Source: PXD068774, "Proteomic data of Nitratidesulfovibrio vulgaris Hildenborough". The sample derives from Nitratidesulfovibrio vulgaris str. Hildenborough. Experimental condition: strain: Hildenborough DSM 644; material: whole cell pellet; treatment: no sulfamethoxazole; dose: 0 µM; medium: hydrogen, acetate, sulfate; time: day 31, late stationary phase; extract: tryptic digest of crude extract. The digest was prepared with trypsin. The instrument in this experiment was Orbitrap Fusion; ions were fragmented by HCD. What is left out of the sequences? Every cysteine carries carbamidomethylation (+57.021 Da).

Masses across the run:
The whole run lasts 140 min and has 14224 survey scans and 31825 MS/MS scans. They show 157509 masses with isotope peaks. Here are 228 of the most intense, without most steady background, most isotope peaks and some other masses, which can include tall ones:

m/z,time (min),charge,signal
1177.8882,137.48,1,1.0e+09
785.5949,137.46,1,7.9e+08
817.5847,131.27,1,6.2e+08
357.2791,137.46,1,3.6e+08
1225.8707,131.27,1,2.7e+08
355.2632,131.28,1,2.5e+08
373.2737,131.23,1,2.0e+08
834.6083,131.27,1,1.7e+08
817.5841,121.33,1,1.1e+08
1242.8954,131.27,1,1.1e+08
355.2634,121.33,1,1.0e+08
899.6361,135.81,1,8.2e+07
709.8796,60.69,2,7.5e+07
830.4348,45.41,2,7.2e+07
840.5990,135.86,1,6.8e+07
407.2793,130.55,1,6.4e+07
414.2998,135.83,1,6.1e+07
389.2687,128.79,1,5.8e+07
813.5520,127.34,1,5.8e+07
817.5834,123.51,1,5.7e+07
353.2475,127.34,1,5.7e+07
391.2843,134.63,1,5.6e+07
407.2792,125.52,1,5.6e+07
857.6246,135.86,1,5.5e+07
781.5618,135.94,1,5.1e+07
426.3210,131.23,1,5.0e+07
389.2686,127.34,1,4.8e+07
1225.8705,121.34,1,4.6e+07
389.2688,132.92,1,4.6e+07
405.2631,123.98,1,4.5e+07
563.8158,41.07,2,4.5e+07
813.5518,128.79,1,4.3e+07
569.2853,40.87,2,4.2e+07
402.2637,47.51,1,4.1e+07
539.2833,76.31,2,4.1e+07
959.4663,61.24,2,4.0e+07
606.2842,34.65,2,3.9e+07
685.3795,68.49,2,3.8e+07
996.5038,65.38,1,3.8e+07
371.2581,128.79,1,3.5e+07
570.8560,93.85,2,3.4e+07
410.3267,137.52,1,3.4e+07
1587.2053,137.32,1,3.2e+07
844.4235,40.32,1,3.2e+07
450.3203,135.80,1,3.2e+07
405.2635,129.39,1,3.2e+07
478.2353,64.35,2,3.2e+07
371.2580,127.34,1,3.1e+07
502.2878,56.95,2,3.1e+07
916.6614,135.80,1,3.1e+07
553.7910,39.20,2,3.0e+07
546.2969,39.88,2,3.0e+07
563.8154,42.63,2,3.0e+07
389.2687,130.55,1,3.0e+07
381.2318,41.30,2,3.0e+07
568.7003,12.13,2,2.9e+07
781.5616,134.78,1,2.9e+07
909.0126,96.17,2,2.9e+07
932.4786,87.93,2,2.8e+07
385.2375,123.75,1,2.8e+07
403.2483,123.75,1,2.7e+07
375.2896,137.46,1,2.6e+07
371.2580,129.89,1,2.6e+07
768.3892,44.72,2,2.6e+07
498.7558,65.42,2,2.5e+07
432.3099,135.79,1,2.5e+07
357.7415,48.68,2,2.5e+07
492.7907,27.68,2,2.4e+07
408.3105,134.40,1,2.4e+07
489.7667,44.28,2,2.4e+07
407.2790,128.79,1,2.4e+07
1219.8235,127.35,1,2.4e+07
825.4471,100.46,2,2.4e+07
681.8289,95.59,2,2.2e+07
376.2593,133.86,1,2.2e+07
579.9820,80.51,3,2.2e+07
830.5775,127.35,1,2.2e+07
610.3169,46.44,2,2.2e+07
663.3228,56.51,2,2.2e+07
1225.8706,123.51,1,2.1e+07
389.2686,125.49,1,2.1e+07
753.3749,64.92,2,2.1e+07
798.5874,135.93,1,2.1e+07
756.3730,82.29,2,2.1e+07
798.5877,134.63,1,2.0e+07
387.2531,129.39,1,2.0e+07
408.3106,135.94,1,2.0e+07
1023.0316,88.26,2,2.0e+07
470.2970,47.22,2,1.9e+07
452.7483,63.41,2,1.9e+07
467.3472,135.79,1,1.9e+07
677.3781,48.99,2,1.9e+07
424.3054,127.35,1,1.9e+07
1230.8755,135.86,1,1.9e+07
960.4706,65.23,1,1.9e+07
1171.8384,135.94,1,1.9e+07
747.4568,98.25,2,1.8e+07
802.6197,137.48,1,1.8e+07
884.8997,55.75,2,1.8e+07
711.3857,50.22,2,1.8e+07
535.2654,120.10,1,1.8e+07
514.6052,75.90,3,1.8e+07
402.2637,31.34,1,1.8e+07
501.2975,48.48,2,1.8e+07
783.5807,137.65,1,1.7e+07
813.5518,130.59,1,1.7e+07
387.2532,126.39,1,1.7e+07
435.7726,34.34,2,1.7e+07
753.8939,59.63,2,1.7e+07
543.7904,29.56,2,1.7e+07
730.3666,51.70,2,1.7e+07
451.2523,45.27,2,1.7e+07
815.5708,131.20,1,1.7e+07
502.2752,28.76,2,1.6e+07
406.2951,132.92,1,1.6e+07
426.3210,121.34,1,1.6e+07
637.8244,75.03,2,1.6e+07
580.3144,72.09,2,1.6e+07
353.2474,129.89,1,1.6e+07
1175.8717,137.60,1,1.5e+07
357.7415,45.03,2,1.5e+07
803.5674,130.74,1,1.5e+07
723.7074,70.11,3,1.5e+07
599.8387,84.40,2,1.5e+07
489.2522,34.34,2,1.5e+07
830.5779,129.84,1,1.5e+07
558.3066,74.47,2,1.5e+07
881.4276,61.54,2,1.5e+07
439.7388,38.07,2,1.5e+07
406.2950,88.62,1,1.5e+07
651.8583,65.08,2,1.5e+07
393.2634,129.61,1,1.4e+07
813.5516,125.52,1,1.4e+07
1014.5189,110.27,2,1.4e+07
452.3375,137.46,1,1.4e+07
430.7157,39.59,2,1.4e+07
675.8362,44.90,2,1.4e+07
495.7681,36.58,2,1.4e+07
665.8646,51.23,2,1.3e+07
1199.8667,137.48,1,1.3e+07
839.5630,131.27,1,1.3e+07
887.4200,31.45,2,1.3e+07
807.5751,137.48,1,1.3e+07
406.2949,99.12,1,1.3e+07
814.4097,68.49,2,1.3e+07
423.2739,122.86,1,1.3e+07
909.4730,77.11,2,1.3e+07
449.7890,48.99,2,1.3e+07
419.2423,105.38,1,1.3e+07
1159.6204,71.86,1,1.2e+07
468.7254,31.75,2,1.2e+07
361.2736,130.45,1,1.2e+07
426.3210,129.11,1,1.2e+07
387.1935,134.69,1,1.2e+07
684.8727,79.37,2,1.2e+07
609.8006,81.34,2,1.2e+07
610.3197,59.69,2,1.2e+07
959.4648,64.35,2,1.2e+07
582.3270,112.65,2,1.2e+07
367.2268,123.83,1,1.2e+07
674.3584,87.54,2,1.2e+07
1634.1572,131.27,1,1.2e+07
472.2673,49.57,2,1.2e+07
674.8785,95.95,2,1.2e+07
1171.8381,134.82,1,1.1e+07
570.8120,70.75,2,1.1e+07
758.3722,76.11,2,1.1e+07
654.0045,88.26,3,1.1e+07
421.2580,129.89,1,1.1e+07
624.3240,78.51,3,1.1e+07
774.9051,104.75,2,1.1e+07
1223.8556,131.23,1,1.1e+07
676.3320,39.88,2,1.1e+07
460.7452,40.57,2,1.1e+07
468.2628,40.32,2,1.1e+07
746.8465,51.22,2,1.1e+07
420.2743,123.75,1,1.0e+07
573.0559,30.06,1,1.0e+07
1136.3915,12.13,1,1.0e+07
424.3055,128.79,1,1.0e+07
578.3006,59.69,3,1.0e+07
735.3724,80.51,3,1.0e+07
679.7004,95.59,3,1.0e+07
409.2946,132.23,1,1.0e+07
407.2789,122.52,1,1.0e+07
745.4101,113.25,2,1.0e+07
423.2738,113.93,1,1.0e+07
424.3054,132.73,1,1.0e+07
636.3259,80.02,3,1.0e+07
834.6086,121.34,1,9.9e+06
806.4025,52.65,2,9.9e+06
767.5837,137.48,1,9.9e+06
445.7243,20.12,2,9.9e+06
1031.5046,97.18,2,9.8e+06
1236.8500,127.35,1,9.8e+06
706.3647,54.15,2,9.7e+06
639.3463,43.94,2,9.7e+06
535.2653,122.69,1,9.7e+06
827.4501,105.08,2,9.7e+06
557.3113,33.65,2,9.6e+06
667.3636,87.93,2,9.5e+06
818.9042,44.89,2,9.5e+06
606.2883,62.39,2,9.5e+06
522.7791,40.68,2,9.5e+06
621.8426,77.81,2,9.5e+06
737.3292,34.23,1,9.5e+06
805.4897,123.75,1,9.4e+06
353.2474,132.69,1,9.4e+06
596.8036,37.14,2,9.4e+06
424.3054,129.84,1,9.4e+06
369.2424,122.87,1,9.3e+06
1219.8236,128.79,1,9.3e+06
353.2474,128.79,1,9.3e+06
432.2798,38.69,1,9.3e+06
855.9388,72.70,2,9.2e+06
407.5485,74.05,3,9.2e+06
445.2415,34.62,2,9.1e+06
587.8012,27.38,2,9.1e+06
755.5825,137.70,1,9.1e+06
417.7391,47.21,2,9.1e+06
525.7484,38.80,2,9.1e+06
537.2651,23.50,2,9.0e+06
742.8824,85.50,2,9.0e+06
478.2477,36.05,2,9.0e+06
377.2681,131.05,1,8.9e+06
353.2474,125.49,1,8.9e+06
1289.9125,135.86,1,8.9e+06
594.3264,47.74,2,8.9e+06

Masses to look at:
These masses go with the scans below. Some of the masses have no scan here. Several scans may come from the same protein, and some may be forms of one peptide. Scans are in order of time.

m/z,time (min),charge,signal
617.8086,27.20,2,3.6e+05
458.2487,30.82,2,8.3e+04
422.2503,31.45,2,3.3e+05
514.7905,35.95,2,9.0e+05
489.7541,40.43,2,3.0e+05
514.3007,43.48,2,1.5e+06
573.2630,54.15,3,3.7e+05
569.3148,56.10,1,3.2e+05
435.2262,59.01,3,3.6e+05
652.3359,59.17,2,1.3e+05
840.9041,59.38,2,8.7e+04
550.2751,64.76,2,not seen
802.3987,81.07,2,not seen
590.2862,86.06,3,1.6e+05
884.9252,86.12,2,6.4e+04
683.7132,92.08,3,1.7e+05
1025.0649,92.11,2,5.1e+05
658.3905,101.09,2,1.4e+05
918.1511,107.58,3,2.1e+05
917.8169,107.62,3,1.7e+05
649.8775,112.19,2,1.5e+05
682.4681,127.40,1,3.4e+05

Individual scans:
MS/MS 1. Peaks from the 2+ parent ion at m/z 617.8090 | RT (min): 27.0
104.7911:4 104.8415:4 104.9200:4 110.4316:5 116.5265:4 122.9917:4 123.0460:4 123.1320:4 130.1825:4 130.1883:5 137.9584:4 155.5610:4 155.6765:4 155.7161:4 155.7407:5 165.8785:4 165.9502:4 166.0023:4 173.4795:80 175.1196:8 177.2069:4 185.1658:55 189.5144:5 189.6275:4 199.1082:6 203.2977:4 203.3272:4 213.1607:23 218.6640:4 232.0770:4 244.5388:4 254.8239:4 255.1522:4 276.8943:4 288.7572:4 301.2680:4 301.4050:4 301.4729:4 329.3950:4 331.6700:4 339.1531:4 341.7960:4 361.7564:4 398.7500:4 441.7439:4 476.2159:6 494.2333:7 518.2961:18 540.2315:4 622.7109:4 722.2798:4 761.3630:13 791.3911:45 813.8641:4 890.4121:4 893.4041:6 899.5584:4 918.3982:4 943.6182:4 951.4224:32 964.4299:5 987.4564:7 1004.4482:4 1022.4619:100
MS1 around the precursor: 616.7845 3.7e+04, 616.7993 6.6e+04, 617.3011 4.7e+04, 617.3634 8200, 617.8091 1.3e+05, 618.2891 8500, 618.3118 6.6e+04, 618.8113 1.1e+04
Candidate: VIACGTDITER
How sure: very high, 99%
Source protein: Sensory/regulatory protein RpfC (DVU_3045, Q726R1)
Labelled peaks: 175.1196 y1; 185.1658 a2; 213.1607 b2; 232.0770 int(AC); 476.2159 y8^2; 518.2961 y4; 791.3911 y7; 951.4224 y8; 1004.4482 y9-H2O; 1022.4619 y9

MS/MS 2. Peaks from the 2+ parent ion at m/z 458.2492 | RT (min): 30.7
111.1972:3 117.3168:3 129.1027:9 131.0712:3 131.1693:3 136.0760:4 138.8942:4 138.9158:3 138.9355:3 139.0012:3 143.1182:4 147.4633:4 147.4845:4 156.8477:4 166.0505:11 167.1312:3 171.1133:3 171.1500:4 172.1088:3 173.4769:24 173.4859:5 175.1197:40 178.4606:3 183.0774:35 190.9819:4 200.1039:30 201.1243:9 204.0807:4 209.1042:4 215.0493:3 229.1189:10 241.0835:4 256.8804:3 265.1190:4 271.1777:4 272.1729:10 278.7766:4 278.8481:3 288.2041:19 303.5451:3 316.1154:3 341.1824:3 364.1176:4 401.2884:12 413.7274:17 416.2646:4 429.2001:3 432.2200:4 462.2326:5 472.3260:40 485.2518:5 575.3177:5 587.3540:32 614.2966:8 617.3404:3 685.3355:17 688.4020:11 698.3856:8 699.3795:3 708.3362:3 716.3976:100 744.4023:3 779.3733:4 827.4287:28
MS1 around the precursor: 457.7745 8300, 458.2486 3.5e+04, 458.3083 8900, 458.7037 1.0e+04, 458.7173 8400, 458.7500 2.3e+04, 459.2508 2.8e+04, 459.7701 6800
Candidate: AQEDALLR
How sure: very high, 99%
Source protein: Sensory/regulatory protein RpfC (DVU_3045, Q726R1)
Labelled peaks: 172.1088 a2; 175.1197 y1; 183.0774 b2-NH3; 200.1039 b2; 271.1777 y2-NH3; 288.2041 y2; 316.1154 int(EDA); 401.2884 y3; 413.7274 y7-H2O^2; 429.2001 int(EDAL); 472.3260 y4; 587.3540 y5; 698.3856 y6-H2O; 716.3976 y6; 827.4287 y7-NH3

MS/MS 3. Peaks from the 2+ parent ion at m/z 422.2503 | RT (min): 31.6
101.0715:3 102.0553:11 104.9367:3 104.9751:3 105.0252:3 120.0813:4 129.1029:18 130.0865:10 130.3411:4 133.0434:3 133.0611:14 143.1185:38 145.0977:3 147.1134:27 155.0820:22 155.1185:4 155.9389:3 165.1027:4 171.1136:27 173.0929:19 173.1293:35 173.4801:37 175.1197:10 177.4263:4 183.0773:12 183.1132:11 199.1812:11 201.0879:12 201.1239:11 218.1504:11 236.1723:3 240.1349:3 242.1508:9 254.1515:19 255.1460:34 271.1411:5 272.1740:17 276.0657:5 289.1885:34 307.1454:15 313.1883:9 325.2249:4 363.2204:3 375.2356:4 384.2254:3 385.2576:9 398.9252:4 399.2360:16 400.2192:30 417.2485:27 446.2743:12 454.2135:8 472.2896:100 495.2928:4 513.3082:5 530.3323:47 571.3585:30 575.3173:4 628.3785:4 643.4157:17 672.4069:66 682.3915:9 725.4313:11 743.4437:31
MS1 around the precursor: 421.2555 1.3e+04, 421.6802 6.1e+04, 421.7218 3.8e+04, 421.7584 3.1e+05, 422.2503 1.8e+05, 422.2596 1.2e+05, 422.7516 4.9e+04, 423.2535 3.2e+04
Candidate: EALLQAAK
How sure: very high, 99%
Source protein: Transcriptional regulator, TetR family (DVU_1690, Q72BE6)
Labelled peaks: 101.0715 imm. Q; 102.0553 a1; 129.1029 y1-H2O; 130.0865 y1-NH3; 147.1134 y1; 173.0929 a2; 183.0773 b2-H2O; 201.0879 b2; 201.1239 y2-NH3; 218.1504 y2; 271.1411 int(QAA); 289.1885 y3; 313.1883 int(LQA); 384.2254 int(LQAA); 399.2360 y4-H2O; 400.2192 y4-NH3; 417.2485 y4; 513.3082 y5-NH3; 530.3323 y5; 643.4157 y6

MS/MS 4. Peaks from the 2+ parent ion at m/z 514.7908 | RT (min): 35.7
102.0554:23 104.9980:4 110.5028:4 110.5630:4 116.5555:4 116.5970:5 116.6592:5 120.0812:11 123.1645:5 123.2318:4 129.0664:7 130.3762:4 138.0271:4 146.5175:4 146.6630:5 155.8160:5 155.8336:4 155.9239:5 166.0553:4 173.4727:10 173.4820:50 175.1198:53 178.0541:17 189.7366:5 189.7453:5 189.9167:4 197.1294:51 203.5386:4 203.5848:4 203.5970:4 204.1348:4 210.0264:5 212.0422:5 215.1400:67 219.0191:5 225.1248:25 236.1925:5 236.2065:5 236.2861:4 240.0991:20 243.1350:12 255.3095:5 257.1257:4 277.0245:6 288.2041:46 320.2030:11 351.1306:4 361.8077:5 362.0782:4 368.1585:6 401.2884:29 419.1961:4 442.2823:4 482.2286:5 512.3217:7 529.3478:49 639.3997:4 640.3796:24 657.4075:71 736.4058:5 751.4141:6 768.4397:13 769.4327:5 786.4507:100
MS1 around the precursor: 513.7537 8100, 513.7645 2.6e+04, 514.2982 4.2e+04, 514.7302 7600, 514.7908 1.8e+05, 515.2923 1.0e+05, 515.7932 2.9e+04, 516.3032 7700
Candidate: ELEQQIIR
How sure: very high, 99%
Source protein: Transcriptional regulator, TetR family (DVU_1690, Q72BE6)
Labelled peaks: 102.0554 a1; 175.1198 y1; 215.1400 a2; 225.1248 b2-H2O; 243.1350 b2; 257.1257 int(QQ); 288.2041 y2; 401.2884 y3; 482.2286 b4-H2O; 512.3217 y4-NH3; 529.3478 y4; 640.3796 y5-NH3; 657.4075 y5; 768.4397 y6-H2O; 786.4507 y6

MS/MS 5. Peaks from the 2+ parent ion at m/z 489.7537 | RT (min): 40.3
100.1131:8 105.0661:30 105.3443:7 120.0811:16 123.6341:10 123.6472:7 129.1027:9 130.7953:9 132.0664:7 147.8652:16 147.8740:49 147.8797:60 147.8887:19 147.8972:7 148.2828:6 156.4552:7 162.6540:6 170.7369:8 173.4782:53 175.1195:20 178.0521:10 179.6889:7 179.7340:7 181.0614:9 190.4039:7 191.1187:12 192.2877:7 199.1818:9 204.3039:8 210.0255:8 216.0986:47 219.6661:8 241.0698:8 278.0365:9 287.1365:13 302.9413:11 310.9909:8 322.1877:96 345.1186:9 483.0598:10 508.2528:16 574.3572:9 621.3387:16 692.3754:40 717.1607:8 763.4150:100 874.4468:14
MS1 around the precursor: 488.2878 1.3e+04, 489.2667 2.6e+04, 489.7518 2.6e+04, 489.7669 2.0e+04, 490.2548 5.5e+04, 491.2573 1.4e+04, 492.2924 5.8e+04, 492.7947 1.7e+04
Candidate: SQAALADFR
How sure: very high, 99%
Source protein: Sensory/regulatory protein RpfC (DVU_3045, Q726R1)
Labelled peaks: 120.0811 imm. F; 175.1195 y1; 216.0986 b2; 287.1365 b3; 322.1877 y2; 508.2528 y4; 621.3387 y5; 692.3754 y6; 763.4150 y7; 874.4468 y8-NH3

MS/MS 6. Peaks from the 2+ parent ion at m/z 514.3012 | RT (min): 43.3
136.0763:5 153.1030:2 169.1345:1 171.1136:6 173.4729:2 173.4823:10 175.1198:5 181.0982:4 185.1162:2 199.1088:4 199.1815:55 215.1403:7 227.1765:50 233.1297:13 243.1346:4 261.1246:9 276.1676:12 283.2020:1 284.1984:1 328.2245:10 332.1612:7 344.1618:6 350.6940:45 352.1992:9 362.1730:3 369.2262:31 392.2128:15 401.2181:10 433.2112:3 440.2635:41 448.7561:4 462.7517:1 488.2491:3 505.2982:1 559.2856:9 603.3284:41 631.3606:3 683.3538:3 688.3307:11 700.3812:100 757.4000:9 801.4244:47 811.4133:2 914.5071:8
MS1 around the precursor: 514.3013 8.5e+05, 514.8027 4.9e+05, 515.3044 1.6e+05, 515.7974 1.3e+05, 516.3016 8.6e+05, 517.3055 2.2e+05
Candidate: LLTPYAPPR
How sure: very high, 99%
Source protein: Transcriptional regulator, TetR family (DVU_1690, Q72BE6)
Labelled peaks: 136.0763 imm. Y; 171.1136 int(TP-CO); 175.1198 y1; 181.0982 int(TP-H2O); 199.1088 int(TP); 199.1815 a2; 215.1403 int(LT); 227.1765 b2; 233.1297 int(PY-CO); 261.1246 int(PY); 328.2245 b3; 332.1612 int(PYA); 344.1618 int(TPY-H2O); 350.6940 y6^2; 352.1992 y3-NH3; 362.1730 int(TPY); 369.2262 y3; 392.2128 y7-H2O^2; 401.2181 y7^2; 433.2112 int(TPYA); 440.2635 y4; 448.7561 y8-H2O^2; 505.2982 parent-H2O^2; 603.3284 y5; 683.3538 y6-NH3; 700.3812 y6; 801.4244 y7; 914.5071 y8

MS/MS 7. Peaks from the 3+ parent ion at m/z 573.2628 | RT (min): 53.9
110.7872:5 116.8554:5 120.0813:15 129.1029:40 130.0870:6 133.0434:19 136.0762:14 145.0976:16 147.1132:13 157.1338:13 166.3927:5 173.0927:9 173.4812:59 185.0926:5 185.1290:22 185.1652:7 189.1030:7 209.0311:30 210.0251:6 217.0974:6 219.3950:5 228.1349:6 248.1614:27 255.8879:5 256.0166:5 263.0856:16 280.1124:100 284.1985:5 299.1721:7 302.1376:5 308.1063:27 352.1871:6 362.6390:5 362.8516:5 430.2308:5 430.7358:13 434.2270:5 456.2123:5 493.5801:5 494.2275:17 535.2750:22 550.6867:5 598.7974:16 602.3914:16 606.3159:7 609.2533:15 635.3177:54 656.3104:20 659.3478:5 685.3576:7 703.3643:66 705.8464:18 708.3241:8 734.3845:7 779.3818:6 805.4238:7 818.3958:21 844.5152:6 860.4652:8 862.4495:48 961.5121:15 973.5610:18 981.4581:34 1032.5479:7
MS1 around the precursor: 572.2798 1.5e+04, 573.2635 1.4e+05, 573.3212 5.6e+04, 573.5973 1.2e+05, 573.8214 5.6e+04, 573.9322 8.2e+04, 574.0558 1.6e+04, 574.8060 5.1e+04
Candidate: no reliable match

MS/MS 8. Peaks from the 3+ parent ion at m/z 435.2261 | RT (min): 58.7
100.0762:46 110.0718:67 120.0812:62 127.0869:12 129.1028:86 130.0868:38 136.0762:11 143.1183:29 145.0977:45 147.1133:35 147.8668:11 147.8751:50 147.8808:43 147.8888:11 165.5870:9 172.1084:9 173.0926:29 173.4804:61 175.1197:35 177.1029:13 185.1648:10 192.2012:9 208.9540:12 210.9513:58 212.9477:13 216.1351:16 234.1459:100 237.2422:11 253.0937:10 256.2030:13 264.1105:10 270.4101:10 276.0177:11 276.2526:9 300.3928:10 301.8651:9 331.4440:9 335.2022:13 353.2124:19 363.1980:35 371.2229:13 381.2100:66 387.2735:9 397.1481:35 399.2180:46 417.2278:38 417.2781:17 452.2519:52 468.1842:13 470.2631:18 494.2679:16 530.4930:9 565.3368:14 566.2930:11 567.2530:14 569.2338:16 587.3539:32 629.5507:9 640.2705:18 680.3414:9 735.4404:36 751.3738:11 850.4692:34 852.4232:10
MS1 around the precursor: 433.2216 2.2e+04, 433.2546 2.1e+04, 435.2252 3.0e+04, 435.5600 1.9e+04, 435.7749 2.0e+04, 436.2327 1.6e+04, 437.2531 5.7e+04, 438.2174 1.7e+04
Candidate: ATSGHDAVLAFSK
How sure: very high, 99%
Source protein: Transcriptional regulator, TetR family (DVU_1690, Q72BE6)
Labelled peaks: 110.0718 imm. H; 120.0812 imm. F; 129.1028 y1-H2O; 130.0868 y1-NH3; 145.0977 a2; 147.1133 y1; 173.0926 b2; 216.1351 y2-H2O; 234.1459 y2; 253.0937 int(HD); 381.2100 y3; 397.1481 int(SGHD); 417.2278 y8-NH3^2; 452.2519 y4; 494.2679 y9^2; 565.3368 y5; 566.2930 y11^2; 569.2338 b6; 640.2705 b7; 735.4404 y7; 850.4692 y8; 852.4232 b9

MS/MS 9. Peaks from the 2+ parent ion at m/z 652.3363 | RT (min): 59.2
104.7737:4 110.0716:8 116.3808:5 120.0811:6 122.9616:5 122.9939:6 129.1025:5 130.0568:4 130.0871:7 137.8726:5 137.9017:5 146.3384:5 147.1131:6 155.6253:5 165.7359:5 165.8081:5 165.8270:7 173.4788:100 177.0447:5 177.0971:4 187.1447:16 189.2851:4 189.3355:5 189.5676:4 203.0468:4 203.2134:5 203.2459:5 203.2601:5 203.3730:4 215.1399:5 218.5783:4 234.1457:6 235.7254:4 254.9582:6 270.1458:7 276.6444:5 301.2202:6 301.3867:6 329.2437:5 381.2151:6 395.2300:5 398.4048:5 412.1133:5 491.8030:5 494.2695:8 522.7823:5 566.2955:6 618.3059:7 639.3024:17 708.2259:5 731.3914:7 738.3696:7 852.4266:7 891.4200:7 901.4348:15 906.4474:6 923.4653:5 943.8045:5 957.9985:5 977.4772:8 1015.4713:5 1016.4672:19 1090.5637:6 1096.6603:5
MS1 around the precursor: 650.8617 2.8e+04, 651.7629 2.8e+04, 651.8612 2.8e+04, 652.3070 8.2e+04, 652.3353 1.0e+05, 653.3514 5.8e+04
Same neutral mass as scan 8, in a different charge state and at about the same time. The peaks in common include that scan's b9, y1, y2, y3, y9^2 and y11^2.
Candidate: ATSGHDAVLAFSK
How sure: high, 90%
Source protein: Transcriptional regulator, TetR family (DVU_1690, Q72BE6)
Labelled peaks: 110.0716 imm. H; 120.0811 imm. F; 129.1025 y1-H2O; 130.0871 y1-NH3; 147.1131 y1; 234.1457 y2; 381.2151 y3; 494.2695 y9^2; 522.7823 y10^2; 566.2955 y11^2; 852.4266 b9; 923.4653 b10

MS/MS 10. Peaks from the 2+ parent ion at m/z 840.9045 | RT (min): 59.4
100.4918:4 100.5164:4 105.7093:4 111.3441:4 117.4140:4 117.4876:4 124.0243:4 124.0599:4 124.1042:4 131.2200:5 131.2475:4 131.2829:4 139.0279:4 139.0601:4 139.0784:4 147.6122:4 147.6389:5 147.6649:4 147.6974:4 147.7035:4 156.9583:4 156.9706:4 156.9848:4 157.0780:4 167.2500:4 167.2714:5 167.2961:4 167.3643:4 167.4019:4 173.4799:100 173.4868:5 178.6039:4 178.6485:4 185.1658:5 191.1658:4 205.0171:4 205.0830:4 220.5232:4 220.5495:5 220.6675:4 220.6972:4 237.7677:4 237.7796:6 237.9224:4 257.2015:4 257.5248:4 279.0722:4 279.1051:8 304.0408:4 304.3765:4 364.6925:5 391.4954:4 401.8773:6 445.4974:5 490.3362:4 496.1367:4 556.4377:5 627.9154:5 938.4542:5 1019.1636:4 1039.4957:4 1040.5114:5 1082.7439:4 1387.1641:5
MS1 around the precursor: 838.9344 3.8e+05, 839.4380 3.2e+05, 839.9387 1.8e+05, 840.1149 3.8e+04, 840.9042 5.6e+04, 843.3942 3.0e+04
Candidate: IVDANETASGLFAGCR
How sure: low, 60%
Source protein: Sensory/regulatory protein RpfC (DVU_3045, Q726R1), if the peptide is right
Labelled peaks: 185.1658 a2; 938.4542 y9; 1039.4957 y10

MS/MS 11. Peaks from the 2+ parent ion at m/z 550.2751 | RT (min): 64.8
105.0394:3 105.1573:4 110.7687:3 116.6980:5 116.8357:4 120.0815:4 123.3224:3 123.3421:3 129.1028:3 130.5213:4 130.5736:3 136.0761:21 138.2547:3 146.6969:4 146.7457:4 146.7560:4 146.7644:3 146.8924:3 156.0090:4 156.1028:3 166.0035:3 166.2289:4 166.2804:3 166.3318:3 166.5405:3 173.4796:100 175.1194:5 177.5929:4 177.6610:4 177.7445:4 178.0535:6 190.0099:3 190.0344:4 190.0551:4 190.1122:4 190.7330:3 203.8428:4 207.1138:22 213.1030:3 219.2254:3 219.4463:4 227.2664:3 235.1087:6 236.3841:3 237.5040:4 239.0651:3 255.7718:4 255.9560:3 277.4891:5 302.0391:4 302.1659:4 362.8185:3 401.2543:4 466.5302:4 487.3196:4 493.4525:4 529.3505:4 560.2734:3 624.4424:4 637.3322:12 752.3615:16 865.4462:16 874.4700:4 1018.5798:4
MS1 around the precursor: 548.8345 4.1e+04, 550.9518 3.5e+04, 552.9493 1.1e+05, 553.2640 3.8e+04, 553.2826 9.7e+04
Candidate: AYLDFSIDR
How sure: very high, 98%
Source protein: Transcriptional regulator, TetR family (DVU_1690, Q72BE6)
Labelled peaks: 120.0815 imm. F; 136.0761 imm. Y; 175.1194 y1; 207.1138 a2; 235.1087 b2; 637.3322 y5; 752.3615 y6; 865.4462 y7

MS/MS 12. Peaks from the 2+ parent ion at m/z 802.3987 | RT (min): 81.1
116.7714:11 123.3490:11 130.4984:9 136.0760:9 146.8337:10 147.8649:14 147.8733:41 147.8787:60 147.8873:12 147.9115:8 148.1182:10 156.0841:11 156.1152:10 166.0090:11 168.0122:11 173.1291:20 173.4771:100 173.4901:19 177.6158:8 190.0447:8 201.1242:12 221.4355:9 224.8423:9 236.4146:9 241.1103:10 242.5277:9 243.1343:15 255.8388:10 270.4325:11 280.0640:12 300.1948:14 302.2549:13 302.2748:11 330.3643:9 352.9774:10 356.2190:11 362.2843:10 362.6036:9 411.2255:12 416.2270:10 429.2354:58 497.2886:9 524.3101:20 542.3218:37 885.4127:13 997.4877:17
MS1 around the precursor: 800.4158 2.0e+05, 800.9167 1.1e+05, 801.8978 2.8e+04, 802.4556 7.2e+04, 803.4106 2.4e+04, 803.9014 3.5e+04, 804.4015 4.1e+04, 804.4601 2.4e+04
Candidate: unassigned

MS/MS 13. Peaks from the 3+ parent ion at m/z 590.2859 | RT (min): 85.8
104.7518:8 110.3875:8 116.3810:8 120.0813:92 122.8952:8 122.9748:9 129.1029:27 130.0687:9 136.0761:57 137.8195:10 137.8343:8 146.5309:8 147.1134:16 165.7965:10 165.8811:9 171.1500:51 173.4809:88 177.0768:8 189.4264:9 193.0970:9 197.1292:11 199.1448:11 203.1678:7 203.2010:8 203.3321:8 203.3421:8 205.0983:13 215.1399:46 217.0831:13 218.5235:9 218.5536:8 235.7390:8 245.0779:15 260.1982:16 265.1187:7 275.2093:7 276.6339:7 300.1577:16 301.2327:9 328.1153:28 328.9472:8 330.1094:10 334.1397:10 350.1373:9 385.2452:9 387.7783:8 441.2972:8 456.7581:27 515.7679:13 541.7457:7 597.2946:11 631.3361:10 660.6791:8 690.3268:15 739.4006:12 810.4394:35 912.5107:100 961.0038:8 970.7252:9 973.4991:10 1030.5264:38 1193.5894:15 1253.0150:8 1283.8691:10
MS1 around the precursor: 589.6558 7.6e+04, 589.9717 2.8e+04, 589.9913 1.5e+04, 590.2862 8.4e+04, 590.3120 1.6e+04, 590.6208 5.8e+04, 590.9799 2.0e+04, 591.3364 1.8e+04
Candidate: ELFGEYGYADTTFKK
How sure: very high, 99%
Source protein: Transcriptional regulator, TetR family (DVU_1690, Q72BE6)
Labelled peaks: 120.0813 imm. F; 129.1029 y1-H2O; 136.0761 imm. Y; 147.1134 y1; 215.1399 a2; 275.2093 y2; 334.1397 int(FGE); 350.1373 int(GEY); 515.7679 y9^2; 597.2946 y10^2; 690.3268 y12^2; 739.4006 y6; 810.4394 y7; 973.4991 y8; 1030.5264 y9; 1193.5894 y10

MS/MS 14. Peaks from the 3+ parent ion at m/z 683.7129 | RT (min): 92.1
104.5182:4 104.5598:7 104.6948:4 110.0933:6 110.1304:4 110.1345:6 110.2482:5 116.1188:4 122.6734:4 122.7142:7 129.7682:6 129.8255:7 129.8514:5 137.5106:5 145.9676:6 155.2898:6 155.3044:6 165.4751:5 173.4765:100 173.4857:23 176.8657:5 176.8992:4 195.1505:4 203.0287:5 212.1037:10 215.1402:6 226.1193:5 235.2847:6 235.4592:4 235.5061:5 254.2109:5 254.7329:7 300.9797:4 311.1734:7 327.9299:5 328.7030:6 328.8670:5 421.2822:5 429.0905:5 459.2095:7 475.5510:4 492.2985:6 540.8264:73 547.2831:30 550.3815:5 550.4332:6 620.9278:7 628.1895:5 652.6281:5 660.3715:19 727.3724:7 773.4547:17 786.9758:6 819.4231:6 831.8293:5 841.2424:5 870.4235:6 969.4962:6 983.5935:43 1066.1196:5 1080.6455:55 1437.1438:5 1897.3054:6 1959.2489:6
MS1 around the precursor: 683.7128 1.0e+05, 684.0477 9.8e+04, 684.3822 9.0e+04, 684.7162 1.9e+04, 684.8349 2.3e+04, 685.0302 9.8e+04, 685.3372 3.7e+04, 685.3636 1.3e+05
Candidate: IETDISPNVPPLLIGDVTR
How sure: high, 90%
Source protein: Sensory/regulatory protein RpfC (DVU_3045, Q726R1)
Labelled peaks: 212.1037 int(PN); 215.1402 a2; 311.1734 int(PNV); 421.2822 int(PPLL); 459.2095 b4; 492.2985 y9^2; 540.8264 y10^2; 547.2831 y5; 660.3715 y6; 773.4547 y7; 870.4235 b8; 969.4962 b9; 983.5935 y9; 1080.6455 y10

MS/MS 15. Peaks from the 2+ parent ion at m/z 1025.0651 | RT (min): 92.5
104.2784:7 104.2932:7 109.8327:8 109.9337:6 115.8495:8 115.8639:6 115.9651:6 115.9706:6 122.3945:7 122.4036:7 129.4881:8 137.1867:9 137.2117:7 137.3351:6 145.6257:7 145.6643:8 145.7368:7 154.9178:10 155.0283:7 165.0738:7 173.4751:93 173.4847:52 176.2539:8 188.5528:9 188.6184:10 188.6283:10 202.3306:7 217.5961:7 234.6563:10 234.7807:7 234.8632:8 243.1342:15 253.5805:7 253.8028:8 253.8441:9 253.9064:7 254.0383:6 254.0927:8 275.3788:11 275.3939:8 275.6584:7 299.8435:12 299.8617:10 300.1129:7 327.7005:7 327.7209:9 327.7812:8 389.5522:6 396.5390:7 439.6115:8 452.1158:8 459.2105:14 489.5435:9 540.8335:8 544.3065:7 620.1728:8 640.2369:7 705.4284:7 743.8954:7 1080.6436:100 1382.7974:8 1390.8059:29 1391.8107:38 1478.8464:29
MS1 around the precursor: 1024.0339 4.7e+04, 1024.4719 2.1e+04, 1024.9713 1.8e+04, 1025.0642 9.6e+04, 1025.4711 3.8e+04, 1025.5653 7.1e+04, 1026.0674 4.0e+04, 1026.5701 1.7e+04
Candidate: IETDISPNVPPLLIGDVTR
How sure: low, 60%
Source protein: Sensory/regulatory protein RpfC (DVU_3045, Q726R1), if the peptide is right
Labelled peaks: 243.1342 b2; 459.2105 b4; 1080.6436 y10; 1390.8059 y13; 1391.8107 y13+i

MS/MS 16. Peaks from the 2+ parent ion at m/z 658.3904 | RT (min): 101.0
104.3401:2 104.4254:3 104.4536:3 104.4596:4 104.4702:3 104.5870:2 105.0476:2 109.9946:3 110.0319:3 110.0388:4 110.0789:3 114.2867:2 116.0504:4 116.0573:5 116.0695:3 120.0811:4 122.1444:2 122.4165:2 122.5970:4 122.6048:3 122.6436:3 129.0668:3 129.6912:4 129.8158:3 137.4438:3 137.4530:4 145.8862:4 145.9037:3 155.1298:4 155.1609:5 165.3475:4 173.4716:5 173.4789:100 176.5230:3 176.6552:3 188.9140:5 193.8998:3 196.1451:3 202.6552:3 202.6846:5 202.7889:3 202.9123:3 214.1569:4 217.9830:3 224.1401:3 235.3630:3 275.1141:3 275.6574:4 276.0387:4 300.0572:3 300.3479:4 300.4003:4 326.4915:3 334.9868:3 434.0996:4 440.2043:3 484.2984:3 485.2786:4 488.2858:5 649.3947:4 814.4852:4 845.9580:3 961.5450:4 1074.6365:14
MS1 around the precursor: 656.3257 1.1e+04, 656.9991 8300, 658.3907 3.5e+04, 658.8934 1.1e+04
Candidate: QILFNLVGNAVK
How sure: high, 90%
Source protein: Sensory/regulatory protein RpfC (DVU_3045, Q726R1)
Labelled peaks: 120.0811 imm. F; 214.1569 a2; 224.1401 b2-H2O; 484.2984 b4-H2O; 485.2786 b4-NH3; 488.2858 y5; 649.3947 parent-H2O^2; 814.4852 y8; 961.5450 y9; 1074.6365 y10

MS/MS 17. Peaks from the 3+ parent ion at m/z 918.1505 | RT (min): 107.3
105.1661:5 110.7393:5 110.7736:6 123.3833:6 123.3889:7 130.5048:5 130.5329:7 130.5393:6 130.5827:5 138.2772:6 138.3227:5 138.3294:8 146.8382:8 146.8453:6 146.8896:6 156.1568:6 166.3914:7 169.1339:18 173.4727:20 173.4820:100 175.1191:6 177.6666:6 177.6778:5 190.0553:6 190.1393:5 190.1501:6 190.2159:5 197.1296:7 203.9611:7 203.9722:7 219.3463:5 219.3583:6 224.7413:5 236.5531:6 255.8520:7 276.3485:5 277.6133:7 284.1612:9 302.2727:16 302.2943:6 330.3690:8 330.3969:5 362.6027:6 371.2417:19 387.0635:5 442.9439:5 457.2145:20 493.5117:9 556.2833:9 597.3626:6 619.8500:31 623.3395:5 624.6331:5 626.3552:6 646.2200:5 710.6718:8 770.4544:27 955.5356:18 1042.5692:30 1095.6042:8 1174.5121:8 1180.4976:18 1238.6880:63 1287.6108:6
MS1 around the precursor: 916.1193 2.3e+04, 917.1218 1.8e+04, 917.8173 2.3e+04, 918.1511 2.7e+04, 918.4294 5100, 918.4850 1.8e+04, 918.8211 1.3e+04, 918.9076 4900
Candidate: AAADILAGTCDDLLLPVSGQGGTALPVR picked at isotope +1
How sure: high, 90%
Source protein: Sensory/regulatory protein RpfC (DVU_3045, Q726R1)
Labelled peaks: 175.1191 y1; 284.1612 int(PVS); 371.2417 y3; 619.8500 y13^2; 626.3552 b7; 770.4544 y8; 955.5356 y10; 1042.5692 y11; 1174.5121 b12; 1238.6880 y13

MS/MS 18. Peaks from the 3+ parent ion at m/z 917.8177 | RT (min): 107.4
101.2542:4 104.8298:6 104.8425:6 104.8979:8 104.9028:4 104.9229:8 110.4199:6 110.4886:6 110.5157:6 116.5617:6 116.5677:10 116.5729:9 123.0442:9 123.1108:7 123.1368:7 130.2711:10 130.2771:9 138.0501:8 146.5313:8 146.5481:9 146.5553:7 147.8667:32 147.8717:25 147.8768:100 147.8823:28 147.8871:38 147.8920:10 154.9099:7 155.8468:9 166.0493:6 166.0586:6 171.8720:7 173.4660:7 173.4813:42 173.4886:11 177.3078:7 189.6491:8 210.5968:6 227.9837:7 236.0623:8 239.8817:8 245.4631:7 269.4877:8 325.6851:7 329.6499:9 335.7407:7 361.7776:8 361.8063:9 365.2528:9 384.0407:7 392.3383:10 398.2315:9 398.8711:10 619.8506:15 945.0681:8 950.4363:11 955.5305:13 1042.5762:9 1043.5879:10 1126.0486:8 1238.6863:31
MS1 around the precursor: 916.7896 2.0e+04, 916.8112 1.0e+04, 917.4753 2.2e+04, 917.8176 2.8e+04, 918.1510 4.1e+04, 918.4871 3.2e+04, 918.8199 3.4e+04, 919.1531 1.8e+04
Candidate: AAADILAGTCDDLLLPVSGQGGTALPVR
How sure: low, 60%
Source protein: Sensory/regulatory protein RpfC (DVU_3045, Q726R1), if the peptide is right
Labelled peaks: 619.8506 y13^2; 955.5305 y10; 1042.5762 y11; 1043.5879 y11+i; 1238.6863 y13

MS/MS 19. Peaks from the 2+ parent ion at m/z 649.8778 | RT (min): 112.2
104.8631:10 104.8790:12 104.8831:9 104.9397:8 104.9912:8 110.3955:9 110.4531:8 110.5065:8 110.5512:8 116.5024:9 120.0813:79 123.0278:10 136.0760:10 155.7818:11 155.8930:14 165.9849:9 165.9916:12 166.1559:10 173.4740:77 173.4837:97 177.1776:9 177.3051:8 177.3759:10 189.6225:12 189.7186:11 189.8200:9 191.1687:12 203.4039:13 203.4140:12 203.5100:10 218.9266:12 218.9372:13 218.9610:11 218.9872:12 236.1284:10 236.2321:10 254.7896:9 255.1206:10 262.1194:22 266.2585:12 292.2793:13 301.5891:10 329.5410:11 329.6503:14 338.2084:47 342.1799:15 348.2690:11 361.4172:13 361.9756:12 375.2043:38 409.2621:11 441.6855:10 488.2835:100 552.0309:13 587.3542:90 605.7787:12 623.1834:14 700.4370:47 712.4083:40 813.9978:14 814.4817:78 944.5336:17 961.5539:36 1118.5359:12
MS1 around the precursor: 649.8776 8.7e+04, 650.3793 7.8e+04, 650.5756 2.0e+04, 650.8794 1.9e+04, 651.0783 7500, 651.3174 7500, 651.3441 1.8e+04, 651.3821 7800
Compared with scan 16, the neutral mass is about 17.03 Da lighter. Shared peaks include scan 16's y5, y8 and y9.
Candidate: (-17.03)-QILFNLVGNAVK
How sure: high, 90%
Source protein: Sensory/regulatory protein RpfC (DVU_3045, Q726R1)
Labelled peaks: 120.0813 imm. F; 262.1194 int(FN); 338.2084 b3; 342.1799 int(VGNA); 375.2043 int(LFN); 488.2835 y5; 587.3542 y6; 700.4370 y7; 712.4083 b6; 814.4817 y8; 944.5336 y9-NH3; 961.5539 y9

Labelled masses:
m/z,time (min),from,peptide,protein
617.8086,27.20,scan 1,VIACGTDITER,Sensory/regulatory protein RpfC (Q726R1)
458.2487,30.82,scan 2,AQEDALLR,Sensory/regulatory protein RpfC (Q726R1)
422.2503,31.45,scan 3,EALLQAAK,"Transcriptional regulator, TetR family (Q72BE6)"
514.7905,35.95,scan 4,ELEQQIIR,"Transcriptional regulator, TetR family (Q72BE6)"
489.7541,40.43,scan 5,SQAALADFR,Sensory/regulatory protein RpfC (Q726R1)
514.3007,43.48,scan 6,LLTPYAPPR,"Transcriptional regulator, TetR family (Q72BE6)"
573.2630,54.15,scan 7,no label,-
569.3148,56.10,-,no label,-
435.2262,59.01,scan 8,ATSGHDAVLAFSK,"Transcriptional regulator, TetR family (Q72BE6)"
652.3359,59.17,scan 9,ATSGHDAVLAFSK,"Transcriptional regulator, TetR family (Q72BE6)"
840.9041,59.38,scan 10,IVDANETASGLFAGCR (uncertain),"Sensory/regulatory protein RpfC (Q726R1), if the peptide is right"
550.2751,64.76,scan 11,AYLDFSIDR,"Transcriptional regulator, TetR family (Q72BE6)"
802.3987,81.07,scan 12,no label,-
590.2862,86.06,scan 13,ELFGEYGYADTTFKK,"Transcriptional regulator, TetR family (Q72BE6)"
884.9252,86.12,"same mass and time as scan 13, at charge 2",ELFGEYGYADTTFKK,"Transcriptional regulator, TetR family (Q72BE6)"
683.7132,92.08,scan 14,IETDISPNVPPLLIGDVTR,Sensory/regulatory protein RpfC (Q726R1)
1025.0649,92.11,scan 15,IETDISPNVPPLLIGDVTR (uncertain),"Sensory/regulatory protein RpfC (Q726R1), if the peptide is right"
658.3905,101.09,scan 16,QILFNLVGNAVK,Sensory/regulatory protein RpfC (Q726R1)
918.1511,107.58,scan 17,AAADILAGTCDDLLLPVSGQGGTALPVR picked at isotope +1,Sensory/regulatory protein RpfC (Q726R1)
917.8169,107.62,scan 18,AAADILAGTCDDLLLPVSGQGGTALPVR (uncertain),"Sensory/regulatory protein RpfC (Q726R1), if the peptide is right"
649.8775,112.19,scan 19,(-17.03)-QILFNLVGNAVK,Sensory/regulatory protein RpfC (Q726R1)
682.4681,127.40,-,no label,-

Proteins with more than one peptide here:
- Scans 1, 2, 5, 14, 16, 17 and 19: 6 peptides of Sensory/regulatory protein RpfC (DVU_3045, Q726R1). These scans cover residues 86-113, 280-290, 293-301, 426-433, 668-686 and 689-700 of its 955 residues. Scans 10, 15 and 18 may belong here too.
- Scans 3, 4, 6, 8, 9, 11 and 13: 6 peptides of Transcriptional regulator, TetR family (DVU_1690, Q72BE6). These scans cover residues 5-27, 72-93, 128-135 and 166-174 of its 189 residues.